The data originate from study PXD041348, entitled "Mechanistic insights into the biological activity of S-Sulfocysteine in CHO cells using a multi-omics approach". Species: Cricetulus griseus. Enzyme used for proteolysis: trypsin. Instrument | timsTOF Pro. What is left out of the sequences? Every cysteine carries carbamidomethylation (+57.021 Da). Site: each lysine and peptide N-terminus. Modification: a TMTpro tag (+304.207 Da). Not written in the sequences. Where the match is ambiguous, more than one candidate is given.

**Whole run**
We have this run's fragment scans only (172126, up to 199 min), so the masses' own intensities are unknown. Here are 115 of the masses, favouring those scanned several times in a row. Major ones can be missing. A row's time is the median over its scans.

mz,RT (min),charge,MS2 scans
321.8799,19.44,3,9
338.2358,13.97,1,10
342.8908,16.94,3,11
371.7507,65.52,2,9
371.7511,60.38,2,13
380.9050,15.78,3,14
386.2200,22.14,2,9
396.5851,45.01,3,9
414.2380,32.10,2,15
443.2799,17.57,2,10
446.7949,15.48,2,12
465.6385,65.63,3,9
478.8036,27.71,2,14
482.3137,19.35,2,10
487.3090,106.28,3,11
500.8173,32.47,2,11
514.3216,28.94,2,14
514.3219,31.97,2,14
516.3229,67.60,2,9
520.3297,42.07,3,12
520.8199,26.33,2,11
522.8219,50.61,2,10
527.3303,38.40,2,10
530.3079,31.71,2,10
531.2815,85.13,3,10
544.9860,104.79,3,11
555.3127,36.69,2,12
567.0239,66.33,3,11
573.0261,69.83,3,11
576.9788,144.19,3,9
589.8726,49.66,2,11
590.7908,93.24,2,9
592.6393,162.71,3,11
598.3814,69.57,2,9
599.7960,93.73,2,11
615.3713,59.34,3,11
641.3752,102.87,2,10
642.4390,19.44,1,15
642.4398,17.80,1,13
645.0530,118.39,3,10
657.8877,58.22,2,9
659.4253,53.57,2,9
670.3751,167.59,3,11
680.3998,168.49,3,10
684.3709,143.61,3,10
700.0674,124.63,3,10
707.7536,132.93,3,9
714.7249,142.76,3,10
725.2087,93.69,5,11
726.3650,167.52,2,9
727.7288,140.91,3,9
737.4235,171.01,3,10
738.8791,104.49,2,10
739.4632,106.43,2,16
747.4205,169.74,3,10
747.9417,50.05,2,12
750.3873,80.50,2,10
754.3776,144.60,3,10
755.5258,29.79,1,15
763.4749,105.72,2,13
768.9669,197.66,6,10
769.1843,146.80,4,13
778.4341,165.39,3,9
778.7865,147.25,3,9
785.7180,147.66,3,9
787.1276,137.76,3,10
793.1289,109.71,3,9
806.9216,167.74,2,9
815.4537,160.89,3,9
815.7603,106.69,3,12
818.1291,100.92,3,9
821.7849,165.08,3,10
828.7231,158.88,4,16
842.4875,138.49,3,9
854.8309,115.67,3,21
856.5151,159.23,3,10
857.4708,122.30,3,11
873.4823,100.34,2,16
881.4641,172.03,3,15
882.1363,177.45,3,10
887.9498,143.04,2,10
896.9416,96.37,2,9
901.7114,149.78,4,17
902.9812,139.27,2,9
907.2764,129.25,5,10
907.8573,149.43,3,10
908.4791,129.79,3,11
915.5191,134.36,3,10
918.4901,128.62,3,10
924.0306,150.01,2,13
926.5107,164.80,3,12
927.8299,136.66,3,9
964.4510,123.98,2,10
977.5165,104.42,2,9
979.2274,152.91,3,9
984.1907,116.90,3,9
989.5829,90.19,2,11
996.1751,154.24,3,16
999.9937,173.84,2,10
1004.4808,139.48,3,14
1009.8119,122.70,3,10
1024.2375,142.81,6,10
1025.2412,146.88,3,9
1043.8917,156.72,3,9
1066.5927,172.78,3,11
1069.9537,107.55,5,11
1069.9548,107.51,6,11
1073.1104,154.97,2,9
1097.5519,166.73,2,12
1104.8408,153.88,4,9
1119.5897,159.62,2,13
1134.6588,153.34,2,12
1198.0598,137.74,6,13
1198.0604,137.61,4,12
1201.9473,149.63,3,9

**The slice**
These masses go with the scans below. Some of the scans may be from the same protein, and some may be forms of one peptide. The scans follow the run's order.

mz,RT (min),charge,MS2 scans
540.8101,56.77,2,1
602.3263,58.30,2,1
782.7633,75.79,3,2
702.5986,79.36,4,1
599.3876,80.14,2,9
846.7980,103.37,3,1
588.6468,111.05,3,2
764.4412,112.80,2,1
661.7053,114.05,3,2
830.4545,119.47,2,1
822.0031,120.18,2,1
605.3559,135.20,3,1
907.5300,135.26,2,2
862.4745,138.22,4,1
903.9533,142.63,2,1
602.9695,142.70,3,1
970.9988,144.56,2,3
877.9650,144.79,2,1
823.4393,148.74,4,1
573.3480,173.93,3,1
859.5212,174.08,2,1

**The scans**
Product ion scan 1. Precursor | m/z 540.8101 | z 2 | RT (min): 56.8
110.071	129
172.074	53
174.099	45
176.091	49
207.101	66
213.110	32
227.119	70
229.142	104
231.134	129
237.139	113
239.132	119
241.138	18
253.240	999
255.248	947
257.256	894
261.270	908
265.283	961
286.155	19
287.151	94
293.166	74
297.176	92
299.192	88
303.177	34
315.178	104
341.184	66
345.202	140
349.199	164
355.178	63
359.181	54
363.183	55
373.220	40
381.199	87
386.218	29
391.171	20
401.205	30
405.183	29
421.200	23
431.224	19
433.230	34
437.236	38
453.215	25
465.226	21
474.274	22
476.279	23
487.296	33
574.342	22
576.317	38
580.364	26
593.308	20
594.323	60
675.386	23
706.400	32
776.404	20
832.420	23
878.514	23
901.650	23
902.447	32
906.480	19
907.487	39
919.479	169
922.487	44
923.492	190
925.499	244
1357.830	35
Putative peptide: AMSIAQR [probable]
Protein: Condensin complex subunit 3 isoform X1 (Ncapg, A0A9J7EZH4)
Interpreted peaks:
- 303.18: y2
- 487.30: y4
- 574.34: y5
- 594.32: b3
- 286.16: y2-17
- 576.32: b3-18

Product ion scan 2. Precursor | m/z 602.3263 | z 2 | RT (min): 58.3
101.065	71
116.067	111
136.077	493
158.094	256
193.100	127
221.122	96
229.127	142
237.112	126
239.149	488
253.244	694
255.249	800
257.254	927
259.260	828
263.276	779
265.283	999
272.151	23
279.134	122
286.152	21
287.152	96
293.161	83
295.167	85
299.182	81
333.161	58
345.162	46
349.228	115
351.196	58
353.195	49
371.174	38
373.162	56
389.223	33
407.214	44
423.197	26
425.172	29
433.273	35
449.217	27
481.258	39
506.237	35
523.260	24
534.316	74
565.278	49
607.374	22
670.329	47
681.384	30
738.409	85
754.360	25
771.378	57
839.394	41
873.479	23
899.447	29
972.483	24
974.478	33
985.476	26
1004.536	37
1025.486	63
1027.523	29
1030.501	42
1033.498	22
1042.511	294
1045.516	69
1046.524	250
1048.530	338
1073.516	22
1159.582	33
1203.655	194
Putative peptide: QTFGYGAR [probable]
Protein: Activator of 90 kDa heat shock protein ATPase homolog 1 (Ahsa1, G3H638)
Interpreted peaks:
- 523.26: y5
- 670.33: y6
- 771.38: y7
- 433.27: b1
- 534.32: b2
- 681.38: b3
- 738.41: b4
- 158.09: y1-17
- 229.13: y2-17
- 286.15: y3-17
- 449.22: y4-17
- 506.24: y5-17
- 754.36: y7-17
- 136.08: Y immonium

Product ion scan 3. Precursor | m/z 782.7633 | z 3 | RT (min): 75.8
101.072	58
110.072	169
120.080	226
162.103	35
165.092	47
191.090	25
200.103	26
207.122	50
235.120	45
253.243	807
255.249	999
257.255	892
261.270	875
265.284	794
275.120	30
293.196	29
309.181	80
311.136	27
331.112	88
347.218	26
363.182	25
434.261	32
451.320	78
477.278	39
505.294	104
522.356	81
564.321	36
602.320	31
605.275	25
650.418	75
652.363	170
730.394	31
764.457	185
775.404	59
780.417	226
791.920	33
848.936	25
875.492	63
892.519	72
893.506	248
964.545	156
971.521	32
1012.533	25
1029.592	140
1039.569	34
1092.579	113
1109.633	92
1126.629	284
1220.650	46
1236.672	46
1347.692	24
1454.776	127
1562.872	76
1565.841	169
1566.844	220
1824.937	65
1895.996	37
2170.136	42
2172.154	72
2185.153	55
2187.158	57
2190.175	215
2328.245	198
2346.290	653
Putative peptide: EAFQLAQQPHQNQAK [confident]
Protein: Condensin complex subunit 3 isoform X1 (Ncapg, A0A9J7EZH4)
Interpreted peaks:
- 451.32: y1
- 522.36: y2
- 650.42: y3
- 764.46: y4
- 892.52: y5
- 1029.59: y6
- 1126.63: y7
- 1566.84: y11
- 434.26: b1
- 505.29: b2
- 652.36: b3
- 780.42: b4
- 893.51: b5
- 964.55: b6
- 1220.65: b8
- 1454.78: b10
- 791.92: b11^2
- 848.94: b12^2
- 1824.94: b13
- 1896.00: b14
- 1012.53: y6-17
- 875.49: b5-18
- 2346.29: p
- 605.28: PHQNQ internal
- 101.07: Q immonium
- 110.07: H immonium
- 120.08: F immonium

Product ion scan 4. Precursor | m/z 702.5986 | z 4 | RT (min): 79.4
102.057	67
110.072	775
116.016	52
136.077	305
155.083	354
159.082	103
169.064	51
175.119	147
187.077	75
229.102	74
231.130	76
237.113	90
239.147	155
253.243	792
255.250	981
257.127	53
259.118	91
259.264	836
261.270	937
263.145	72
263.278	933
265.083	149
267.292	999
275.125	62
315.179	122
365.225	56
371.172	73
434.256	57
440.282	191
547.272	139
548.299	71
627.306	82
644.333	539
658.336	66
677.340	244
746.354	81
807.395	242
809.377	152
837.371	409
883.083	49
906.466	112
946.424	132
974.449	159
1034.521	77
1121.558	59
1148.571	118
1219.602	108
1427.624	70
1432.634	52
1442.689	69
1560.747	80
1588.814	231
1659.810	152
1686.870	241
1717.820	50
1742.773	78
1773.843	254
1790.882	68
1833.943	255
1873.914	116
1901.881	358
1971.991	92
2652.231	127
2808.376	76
Putative peptide: no confident match

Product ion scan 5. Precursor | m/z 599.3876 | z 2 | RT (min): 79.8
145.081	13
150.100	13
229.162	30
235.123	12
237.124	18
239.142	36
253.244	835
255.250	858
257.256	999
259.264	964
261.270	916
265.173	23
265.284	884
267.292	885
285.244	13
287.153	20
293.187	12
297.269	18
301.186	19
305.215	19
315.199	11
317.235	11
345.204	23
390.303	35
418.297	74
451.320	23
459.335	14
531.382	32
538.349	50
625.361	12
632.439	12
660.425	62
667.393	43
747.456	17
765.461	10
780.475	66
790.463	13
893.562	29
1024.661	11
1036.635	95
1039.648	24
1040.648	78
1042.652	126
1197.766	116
Putative peptide: ILELLHR [probable]
Protein: Condensin complex subunit 3 isoform X1 (Ncapg, A0A9J7EZH4)
Interpreted peaks:
- 538.35: y4
- 667.39: y5
- 780.48: y6
- 418.30: b1
- 531.38: b2
- 660.43: b3
- 390.30: a1
- 632.44: a3
- 1197.77: p
- 305.22: tag ion

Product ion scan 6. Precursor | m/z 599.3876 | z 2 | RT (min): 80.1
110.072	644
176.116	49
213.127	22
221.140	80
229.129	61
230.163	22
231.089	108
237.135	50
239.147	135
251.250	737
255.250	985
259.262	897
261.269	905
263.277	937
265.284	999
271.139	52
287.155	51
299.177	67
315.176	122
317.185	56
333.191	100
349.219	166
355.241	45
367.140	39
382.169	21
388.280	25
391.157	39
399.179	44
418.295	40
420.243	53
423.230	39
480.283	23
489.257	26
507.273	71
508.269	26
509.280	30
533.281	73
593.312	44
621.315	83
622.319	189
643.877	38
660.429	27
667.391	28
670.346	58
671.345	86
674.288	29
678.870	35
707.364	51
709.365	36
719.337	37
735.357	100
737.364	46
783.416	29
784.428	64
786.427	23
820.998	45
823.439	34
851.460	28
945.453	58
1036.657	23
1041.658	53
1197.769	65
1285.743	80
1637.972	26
The same precursor as scan 5 and at about the same time. Shared peaks include scan 5's b1, b3 and y5.
Putative peptide: ILELLHR [probable]
Protein: Condensin complex subunit 3 isoform X1 (Ncapg, A0A9J7EZH4)
Interpreted peaks:
- 667.39: y5
- 418.30: b1
- 660.43: b3
- 1197.77: p
- 110.07: H immonium

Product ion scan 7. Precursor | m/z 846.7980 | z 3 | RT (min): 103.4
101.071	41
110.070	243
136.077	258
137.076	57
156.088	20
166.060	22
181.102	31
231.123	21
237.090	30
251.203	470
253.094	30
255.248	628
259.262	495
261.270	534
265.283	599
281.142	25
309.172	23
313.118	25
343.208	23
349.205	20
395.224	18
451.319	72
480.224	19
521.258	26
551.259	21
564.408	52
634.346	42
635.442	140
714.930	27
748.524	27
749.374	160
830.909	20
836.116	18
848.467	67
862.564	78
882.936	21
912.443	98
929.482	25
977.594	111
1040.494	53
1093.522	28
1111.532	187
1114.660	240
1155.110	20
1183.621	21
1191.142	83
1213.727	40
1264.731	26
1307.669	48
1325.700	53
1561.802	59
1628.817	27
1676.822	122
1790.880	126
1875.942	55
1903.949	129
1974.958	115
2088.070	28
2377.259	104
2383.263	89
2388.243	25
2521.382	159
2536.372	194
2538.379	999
Putative peptide: NSQDYQALTVHDNLAIK [confident]
Protein: Condensin complex subunit 3 isoform X1 (Ncapg, A0A9J7EZH4)
Interpreted peaks:
- 451.32: y1
- 564.41: y2
- 635.44: y3
- 748.52: y4
- 862.56: y5
- 977.59: y6
- 1114.66: y7
- 1213.73: y8
- 634.35: b3
- 749.37: b4
- 912.44: b5
- 1040.49: b6
- 1111.53: b7
- 1561.80: b11
- 1676.82: b12
- 1790.88: b13
- 1903.95: b14
- 1974.96: b15
- 2088.07: b16
- 1093.52: b7-18
- 1307.67: b9-18
- 1875.94: a14
- 2538.38: p
- 480.22: HDNL internal
- 101.07: Q immonium
- 110.07: H immonium
- 136.08: Y immonium

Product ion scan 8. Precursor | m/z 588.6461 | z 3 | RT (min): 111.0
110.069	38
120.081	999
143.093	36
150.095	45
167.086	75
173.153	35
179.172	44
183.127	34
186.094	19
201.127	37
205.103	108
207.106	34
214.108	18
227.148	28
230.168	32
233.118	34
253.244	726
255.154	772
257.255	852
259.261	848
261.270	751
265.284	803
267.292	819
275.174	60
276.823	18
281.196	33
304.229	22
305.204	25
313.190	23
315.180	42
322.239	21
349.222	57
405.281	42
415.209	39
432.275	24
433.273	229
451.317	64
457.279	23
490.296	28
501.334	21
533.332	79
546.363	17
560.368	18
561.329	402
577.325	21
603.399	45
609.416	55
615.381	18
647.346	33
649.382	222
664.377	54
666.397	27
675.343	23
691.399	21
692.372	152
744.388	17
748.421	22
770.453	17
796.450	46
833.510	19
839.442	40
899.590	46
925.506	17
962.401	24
Putative peptide: QQMFEFDT[Dehydrated]K [possible]; else QQMFEFD[Dehydrated]TK [unlikely]
Same sequence; the site is what is uncertain.
Protein: Ubiquitin carboxyl-terminal hydrolase (Uchl5, G3HUN1)
Interpreted peaks under the best match:
- 451.32: y1
- 649.38: y3
- 796.45: y4
- 925.51: y5
- 433.27: b1
- 561.33: b2
- 692.37: b3
- 839.44: b4
- 675.34: b3-17
- 405.28: a1
- 533.33: a2
- 664.38: a3
- 120.08: F immonium

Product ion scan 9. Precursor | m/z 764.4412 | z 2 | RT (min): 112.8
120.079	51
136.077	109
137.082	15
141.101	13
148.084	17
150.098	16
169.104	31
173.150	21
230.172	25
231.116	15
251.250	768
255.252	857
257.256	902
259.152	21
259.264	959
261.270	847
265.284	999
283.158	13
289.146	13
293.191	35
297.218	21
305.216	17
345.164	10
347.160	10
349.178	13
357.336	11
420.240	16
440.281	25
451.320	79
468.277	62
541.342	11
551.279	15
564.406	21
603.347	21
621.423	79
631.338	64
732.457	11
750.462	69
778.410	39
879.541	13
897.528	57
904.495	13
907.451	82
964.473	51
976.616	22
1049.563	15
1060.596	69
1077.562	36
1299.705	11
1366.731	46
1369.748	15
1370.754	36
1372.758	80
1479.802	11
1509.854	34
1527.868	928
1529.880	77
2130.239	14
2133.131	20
Putative peptide: YYFEGIK [probable]
Protein: Activator of 90 kDa heat shock protein ATPase homolog 1 (Ahsa1, G3H638)
Interpreted peaks:
- 451.32: y1
- 564.41: y2
- 621.42: y3
- 750.46: y4
- 897.53: y5
- 1060.60: y6
- 468.28: b1
- 631.34: b2
- 778.41: b3
- 907.45: b4
- 964.47: b5
- 1077.56: b6
- 732.46: y4-18
- 440.28: a1
- 603.35: a2
- 1049.56: a6
- 1527.87: p
- 120.08: F immonium
- 136.08: Y immonium
- 305.22: tag ion
- 137.08: Y immonium isotope

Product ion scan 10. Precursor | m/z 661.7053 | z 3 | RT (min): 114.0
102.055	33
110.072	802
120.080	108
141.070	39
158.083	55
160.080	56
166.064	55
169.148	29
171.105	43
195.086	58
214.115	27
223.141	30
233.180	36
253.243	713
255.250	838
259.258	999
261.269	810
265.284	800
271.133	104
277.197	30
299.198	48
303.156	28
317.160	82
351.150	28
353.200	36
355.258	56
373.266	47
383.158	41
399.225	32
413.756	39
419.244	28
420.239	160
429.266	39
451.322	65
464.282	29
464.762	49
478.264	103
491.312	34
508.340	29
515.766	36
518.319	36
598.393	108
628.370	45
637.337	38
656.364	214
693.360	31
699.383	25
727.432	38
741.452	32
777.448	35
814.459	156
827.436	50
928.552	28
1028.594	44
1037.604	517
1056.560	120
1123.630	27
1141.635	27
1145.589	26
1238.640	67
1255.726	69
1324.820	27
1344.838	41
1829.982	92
Putative peptide: DVHLGETLSEFK [confident]
Protein: Ubiquitin carboxyl-terminal hydrolase (Uchl5, G3HUN1)
Interpreted peaks:
- 451.32: y1
- 598.39: y2
- 727.43: y3
- 814.46: y4
- 464.28: y5^2
- 1028.59: y6
- 420.24: b1
- 656.36: b3
- 478.26: b6^2
- 1056.56: b7
- 693.36: b10^2
- 399.23: y4-17^2
- 491.31: a2
- 628.37: a3
- 102.06: E immonium
- 110.07: H immonium
- 120.08: F immonium

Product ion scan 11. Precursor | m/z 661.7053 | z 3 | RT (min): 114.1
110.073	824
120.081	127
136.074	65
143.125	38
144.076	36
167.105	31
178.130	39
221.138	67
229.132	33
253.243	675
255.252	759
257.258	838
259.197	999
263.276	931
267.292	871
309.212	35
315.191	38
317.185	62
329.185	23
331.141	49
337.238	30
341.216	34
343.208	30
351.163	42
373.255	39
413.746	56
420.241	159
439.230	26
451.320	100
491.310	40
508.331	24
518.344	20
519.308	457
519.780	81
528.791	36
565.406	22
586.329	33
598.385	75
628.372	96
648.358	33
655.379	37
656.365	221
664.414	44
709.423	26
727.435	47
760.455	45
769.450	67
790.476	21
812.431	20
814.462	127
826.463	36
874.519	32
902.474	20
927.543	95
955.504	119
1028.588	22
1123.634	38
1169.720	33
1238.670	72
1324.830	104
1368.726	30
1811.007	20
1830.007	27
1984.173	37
Same precursor as scan 10 and at about the same time. Recurring here: scan 10's b1, b3, y1, y2, y3, y4 and y6.
Putative peptide: DVHLGETLSEFK [confident]
Protein: Ubiquitin carboxyl-terminal hydrolase (Uchl5, G3HUN1)
Interpreted peaks:
- 451.32: y1
- 598.39: y2
- 727.44: y3
- 814.46: y4
- 927.54: y5
- 1028.59: y6
- 420.24: b1
- 519.31: b2
- 656.37: b3
- 769.45: b4
- 826.46: b5
- 413.75: b5^2
- 955.50: b6
- 528.79: b7^2
- 709.42: y3-18
- 655.38: y9-18^2
- 519.78: b7-18^2
- 1238.67: b9-18
- 491.31: a2
- 628.37: a3
- 110.07: H immonium
- 120.08: F immonium

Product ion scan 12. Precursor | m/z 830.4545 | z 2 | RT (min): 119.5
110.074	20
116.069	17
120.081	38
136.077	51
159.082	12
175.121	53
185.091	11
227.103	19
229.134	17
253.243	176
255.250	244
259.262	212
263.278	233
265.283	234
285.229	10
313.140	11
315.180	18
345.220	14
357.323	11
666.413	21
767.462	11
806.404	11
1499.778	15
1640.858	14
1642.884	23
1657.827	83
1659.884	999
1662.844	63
Putative peptide: TFLTSPEELYR [likely]
Protein: Activator of 90 kDa heat shock protein ATPase homolog 1 (Ahsa1, G3H638), if the peptide is right
Interpreted peaks:
- 175.12: y1
- 806.40: y6
- 666.41: b3
- 767.46: b4
- 1659.88: p
- 120.08: F immonium
- 136.08: Y immonium

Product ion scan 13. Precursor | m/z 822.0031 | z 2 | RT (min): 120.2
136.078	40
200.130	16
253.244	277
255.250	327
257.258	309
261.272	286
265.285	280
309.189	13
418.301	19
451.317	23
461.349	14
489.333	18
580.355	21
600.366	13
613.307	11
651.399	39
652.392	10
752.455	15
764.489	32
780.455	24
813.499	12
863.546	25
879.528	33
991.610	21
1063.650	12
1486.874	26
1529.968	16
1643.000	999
Putative peptide: LAYQVLAEK [probable]
Protein: Condensin complex subunit 3 isoform X1 (Ncapg, A0A9J7EZH4)
Interpreted peaks:
- 451.32: y1
- 580.36: y2
- 651.40: y3
- 764.49: y4
- 863.55: y5
- 991.61: y6
- 418.30: b1
- 489.33: b2
- 652.39: b3
- 780.46: b4
- 879.53: b5
- 1063.65: b7
- 461.35: a2
- 813.50: p-17^2
- 1643.00: p
- 136.08: Y immonium

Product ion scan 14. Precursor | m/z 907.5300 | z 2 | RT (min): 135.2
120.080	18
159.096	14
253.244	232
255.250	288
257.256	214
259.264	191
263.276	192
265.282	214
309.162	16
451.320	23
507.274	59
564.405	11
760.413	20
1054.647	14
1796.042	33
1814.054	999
Putative peptide: SDPGVFTELIK [probable]
Protein: Ubiquitin carboxyl-terminal hydrolase (Uchl5, G3HUN1)
Interpreted peaks:
- 451.32: y1
- 564.41: y2
- 1054.65: y6
- 507.27: b2
- 760.41: b5
- 1814.05: p
- 120.08: F immonium

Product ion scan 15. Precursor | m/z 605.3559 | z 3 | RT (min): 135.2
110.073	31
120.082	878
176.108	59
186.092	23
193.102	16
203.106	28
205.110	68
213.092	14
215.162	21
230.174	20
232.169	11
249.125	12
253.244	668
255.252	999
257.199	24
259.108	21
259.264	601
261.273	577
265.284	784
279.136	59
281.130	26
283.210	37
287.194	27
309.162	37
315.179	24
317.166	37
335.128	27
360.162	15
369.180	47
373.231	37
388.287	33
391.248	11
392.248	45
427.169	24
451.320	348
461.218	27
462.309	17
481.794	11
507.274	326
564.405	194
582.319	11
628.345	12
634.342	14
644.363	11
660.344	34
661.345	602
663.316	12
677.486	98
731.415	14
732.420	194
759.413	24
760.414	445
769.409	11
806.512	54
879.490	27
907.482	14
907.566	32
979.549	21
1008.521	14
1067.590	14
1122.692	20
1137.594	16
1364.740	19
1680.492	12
Same neutral mass as scan 14, in a different charge state and at about the same time. The peaks in common include scan 14's b2, b5, y1 and y2.
Putative peptide: SDPGVFTELIK [confident]
Protein: Ubiquitin carboxyl-terminal hydrolase (Uchl5, G3HUN1)
Interpreted peaks:
- 451.32: y1
- 564.41: y2
- 677.49: y3
- 907.57: y5
- 392.25: b1
- 507.27: b2
- 661.35: b4
- 760.41: b5
- 907.48: b6
- 1008.52: b7
- 1137.59: b8
- 732.42: a5
- 879.49: a6
- 120.08: F immonium

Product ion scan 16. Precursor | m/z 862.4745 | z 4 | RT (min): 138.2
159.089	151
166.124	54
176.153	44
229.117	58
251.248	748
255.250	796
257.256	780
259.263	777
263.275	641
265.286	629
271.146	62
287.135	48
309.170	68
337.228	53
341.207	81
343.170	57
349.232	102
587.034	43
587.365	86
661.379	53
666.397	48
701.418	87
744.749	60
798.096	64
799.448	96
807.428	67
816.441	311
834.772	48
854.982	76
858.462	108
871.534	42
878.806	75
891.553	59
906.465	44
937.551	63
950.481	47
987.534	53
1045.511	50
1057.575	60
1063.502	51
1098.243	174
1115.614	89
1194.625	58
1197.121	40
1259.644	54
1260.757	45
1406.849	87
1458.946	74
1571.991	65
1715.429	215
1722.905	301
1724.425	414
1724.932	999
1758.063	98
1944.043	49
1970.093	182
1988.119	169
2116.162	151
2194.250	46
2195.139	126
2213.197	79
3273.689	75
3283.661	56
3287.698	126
Putative peptide: EGPIDLGACNQDDWISAVRPVIEKR [probable]
Protein: Ubiquitin carboxyl-terminal hydrolase (Uchl5, G3HUN1)
Interpreted peaks:
- 349.23: y6^3
- 1571.99: y11
- 1758.06: y12
- 1988.12: y14
- 2116.16: y15
- 1115.61: y16^2
- 1259.64: y19^2
- 701.42: b4
- 816.44: b5
- 1057.58: b8
- 1970.09: y14-18
- 2213.20: y16-17
- 159.09: W immonium

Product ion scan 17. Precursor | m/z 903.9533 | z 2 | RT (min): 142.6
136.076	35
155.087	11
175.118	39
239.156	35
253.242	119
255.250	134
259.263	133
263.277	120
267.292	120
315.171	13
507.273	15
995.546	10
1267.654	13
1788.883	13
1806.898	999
Putative peptide: SDFNYIENLMTR [possible]
Protein: Condensin complex subunit 3 isoform X1 (Ncapg, A0A9J7EZH4), if the peptide is right
Interpreted peaks:
- 175.12: y1
- 507.27: b2
- 1806.90: p
- 136.08: Y immonium

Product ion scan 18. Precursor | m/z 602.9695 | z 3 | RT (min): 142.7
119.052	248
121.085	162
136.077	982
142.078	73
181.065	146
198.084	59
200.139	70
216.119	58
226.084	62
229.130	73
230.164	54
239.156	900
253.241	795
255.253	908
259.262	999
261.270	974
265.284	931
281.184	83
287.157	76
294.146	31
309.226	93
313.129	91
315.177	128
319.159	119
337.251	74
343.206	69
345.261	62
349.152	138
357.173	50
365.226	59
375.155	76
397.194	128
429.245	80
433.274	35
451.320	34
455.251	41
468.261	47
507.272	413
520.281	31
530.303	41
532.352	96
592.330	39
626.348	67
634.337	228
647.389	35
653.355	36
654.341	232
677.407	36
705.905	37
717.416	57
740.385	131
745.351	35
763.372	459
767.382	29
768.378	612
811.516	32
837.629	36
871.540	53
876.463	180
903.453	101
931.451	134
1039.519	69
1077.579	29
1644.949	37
Putative peptide: SDFNYIENLMTR [confident]
Protein: Condensin complex subunit 3 isoform X1 (Ncapg, A0A9J7EZH4)
Interpreted peaks:
- 520.28: y4
- 634.34: y5
- 763.37: y6
- 876.46: y7
- 1039.52: y8
- 507.27: b2
- 654.34: b3
- 768.38: b4
- 931.45: b5
- 626.35: a3
- 740.39: a4
- 903.45: a5
- 357.17: IEN internal
- 136.08: Y immonium

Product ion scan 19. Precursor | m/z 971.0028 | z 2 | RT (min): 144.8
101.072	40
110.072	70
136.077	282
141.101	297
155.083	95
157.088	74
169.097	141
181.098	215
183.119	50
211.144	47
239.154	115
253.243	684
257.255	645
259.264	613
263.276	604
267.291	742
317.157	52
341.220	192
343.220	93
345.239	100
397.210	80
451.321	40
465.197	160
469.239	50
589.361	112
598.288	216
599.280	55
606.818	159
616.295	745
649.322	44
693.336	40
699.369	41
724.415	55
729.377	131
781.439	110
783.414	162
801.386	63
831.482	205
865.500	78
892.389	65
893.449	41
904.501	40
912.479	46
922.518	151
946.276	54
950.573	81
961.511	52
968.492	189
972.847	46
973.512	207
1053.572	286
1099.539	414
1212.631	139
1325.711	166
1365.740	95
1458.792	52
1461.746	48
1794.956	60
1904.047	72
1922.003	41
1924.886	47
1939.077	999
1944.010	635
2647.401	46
Putative peptide: TEFTQGMILPTVNGE [likely]
Protein: Activator of 90 kDa heat shock protein ATPase homolog 1 (Ahsa1, G3H638), if the peptide is right
Interpreted peaks:
- 616.30: y6
- 729.38: y7
- 973.51: y9
- 783.41: b4
- 968.49: b6
- 1099.54: b7
- 1212.63: b8
- 1325.71: b9
- 598.29: y6-18
- 469.24: PTVNG internal
- 101.07: Q immonium

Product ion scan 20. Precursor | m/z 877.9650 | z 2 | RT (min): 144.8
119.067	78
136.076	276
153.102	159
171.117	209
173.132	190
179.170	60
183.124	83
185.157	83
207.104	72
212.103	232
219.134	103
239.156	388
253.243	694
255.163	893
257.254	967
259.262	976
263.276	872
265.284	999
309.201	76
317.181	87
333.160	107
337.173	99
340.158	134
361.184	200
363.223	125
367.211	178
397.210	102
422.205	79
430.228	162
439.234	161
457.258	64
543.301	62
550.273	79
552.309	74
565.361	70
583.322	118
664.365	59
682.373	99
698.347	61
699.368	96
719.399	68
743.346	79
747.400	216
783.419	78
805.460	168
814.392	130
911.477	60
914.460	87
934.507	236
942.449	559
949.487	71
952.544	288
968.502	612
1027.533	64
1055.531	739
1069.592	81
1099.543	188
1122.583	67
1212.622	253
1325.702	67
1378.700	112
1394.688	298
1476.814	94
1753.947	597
Putative peptide: TEFTQGMILPTVN [probable]
Protein: Activator of 90 kDa heat shock protein ATPase homolog 1 (Ahsa1, G3H638)
Interpreted peaks:
- 430.23: y4
- 682.37: b3
- 783.42: b4
- 911.48: b5
- 968.50: b6
- 1099.54: b7
- 1212.62: b8
- 1325.70: b9
- 664.37: b3-18

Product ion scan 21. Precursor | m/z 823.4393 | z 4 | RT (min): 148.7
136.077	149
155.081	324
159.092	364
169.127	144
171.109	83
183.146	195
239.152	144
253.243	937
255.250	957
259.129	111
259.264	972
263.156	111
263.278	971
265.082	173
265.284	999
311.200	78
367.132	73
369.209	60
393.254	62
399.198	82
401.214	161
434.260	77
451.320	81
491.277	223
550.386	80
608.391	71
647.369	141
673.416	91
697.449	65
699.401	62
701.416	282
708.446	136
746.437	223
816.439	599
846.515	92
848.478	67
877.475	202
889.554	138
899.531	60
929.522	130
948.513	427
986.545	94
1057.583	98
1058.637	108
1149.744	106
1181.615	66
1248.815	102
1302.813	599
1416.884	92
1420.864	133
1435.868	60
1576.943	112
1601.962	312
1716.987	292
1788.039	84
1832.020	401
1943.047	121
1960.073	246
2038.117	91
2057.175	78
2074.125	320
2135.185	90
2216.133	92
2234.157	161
Compared with scan 16, the neutral mass is about 156.14 Da lighter. Shared peaks include that scan's b4, b5 and b8.
Putative peptide: EGPIDLGACNQDDWISAVRPVIEK [confident]
Protein: Ubiquitin carboxyl-terminal hydrolase (Uchl5, G3HUN1)
Interpreted peaks:
- 451.32: y1
- 889.55: y5
- 608.39: y8^2
- 1302.81: y9
- 708.45: y10^2
- 1601.96: y11
- 1716.99: y12
- 1832.02: y13
- 1960.07: y14
- 2074.13: y15
- 2234.16: y16
- 1181.62: y18^2
- 434.26: b1
- 491.28: b2
- 701.42: b4
- 816.44: b5
- 929.52: b6
- 986.55: b7
- 1057.58: b8
- 1943.05: y14-17
- 2216.13: y16-18
- 673.42: a4
- 159.09: W immonium

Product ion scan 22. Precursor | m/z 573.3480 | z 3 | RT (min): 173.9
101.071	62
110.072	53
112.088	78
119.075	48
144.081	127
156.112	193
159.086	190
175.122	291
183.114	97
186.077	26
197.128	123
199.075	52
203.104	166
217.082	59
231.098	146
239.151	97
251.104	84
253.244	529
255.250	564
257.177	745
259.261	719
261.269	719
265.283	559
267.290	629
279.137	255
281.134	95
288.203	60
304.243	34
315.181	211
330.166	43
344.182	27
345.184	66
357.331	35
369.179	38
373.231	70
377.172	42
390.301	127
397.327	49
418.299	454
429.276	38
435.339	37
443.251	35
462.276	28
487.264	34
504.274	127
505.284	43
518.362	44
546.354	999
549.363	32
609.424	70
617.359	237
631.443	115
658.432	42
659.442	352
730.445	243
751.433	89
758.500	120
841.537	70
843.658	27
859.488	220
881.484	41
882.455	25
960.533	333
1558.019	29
Putative peptide: IQIVTEIISEIR [confident]
Protein: Condensin complex subunit 3 isoform X1 (Ncapg, A0A9J7EZH4)
Interpreted peaks:
- 175.12: y1
- 288.20: y2
- 504.27: y4
- 617.36: y5
- 730.45: y6
- 859.49: y7
- 960.53: y8
- 418.30: b1
- 546.35: b2
- 659.44: b3
- 758.50: b4
- 841.54: b5-18
- 390.30: a1
- 518.36: a2
- 631.44: a3
- 330.17: VTE internal
- 344.18: TEI internal
- 443.25: IVTE internal
- 101.07: Q immonium
- 112.09: R-17 immonium

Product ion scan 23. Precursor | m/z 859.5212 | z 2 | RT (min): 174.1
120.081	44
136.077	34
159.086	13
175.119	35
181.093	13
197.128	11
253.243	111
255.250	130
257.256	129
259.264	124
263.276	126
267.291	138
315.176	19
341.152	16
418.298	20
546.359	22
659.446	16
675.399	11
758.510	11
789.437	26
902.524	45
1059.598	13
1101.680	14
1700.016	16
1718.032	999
Same neutral mass as scan 22, at another charge and at about the same time. The peaks in common include that scan's b1, b2, b3, b4 and y1.
Putative peptide: IQIVTEIISEIR [probable]
Protein: Condensin complex subunit 3 isoform X1 (Ncapg, A0A9J7EZH4)
Interpreted peaks:
- 175.12: y1
- 1059.60: y9
- 418.30: b1
- 546.36: b2
- 659.45: b3
- 758.51: b4
- 1101.68: b7
- 1718.03: p

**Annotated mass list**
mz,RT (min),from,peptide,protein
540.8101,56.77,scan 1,AMSIAQR,Ncapg
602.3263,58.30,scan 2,QTFGYGAR,Ahsa1
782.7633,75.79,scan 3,EAFQLAQQPHQNQAK,Ncapg
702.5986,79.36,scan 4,unknown,-
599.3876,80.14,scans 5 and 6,ILELLHR,Ncapg
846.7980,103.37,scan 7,NSQDYQALTVHDNLAIK,Ncapg
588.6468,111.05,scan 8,QQMFEFDT[Dehydrated]K (site uncertain),Uchl5
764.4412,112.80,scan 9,YYFEGIK,Ahsa1
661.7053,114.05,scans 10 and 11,DVHLGETLSEFK,Uchl5
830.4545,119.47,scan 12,TFLTSPEELYR (uncertain),"Ahsa1, if the peptide is right"
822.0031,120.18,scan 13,LAYQVLAEK,Ncapg
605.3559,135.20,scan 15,SDPGVFTELIK,Uchl5
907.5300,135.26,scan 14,SDPGVFTELIK,Uchl5
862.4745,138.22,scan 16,EGPIDLGACNQDDWISAVRPVIEKR,Uchl5
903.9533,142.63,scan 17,SDFNYIENLMTR (uncertain),"Ncapg, if the peptide is right"
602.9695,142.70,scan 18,SDFNYIENLMTR,Ncapg
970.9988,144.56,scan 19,TEFTQGMILPTVNGE (uncertain),"Ahsa1, if the peptide is right"
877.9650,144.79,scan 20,TEFTQGMILPTVN,Ahsa1
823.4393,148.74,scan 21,EGPIDLGACNQDDWISAVRPVIEK,Uchl5
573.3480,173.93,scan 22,IQIVTEIISEIR,Ncapg
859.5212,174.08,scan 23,IQIVTEIISEIR,Ncapg

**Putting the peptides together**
- Scans 1, 3, 5, 6, 7, 13, 18, 22 and 23: 7 peptides of Condensin complex subunit 3 isoform X1 (Ncapg, A0A9J7EZH4). These scans cover residues 12-26, 226-234, 239-245, 280-286, 386-397, 458-469 and 814-830 of its 1003 residues. Scan 17 may belong here too.
- Scans 2, 9 and 20: 3 peptides of Activator of 90 kDa heat shock protein ATPase homolog 1 (Ahsa1, G3H638). These scans cover residues 157-169 and 322-336 of its 338 residues. Scans 12 and 19 may belong here too.
- Scans 8, 10, 11, 14, 15, 16 and 21: 5 peptides of Ubiquitin carboxyl-terminal hydrolase (Uchl5, G3HUN1). These scans cover residues 13-23, 104-115, 146-154 and 183-207 of its 329 residues.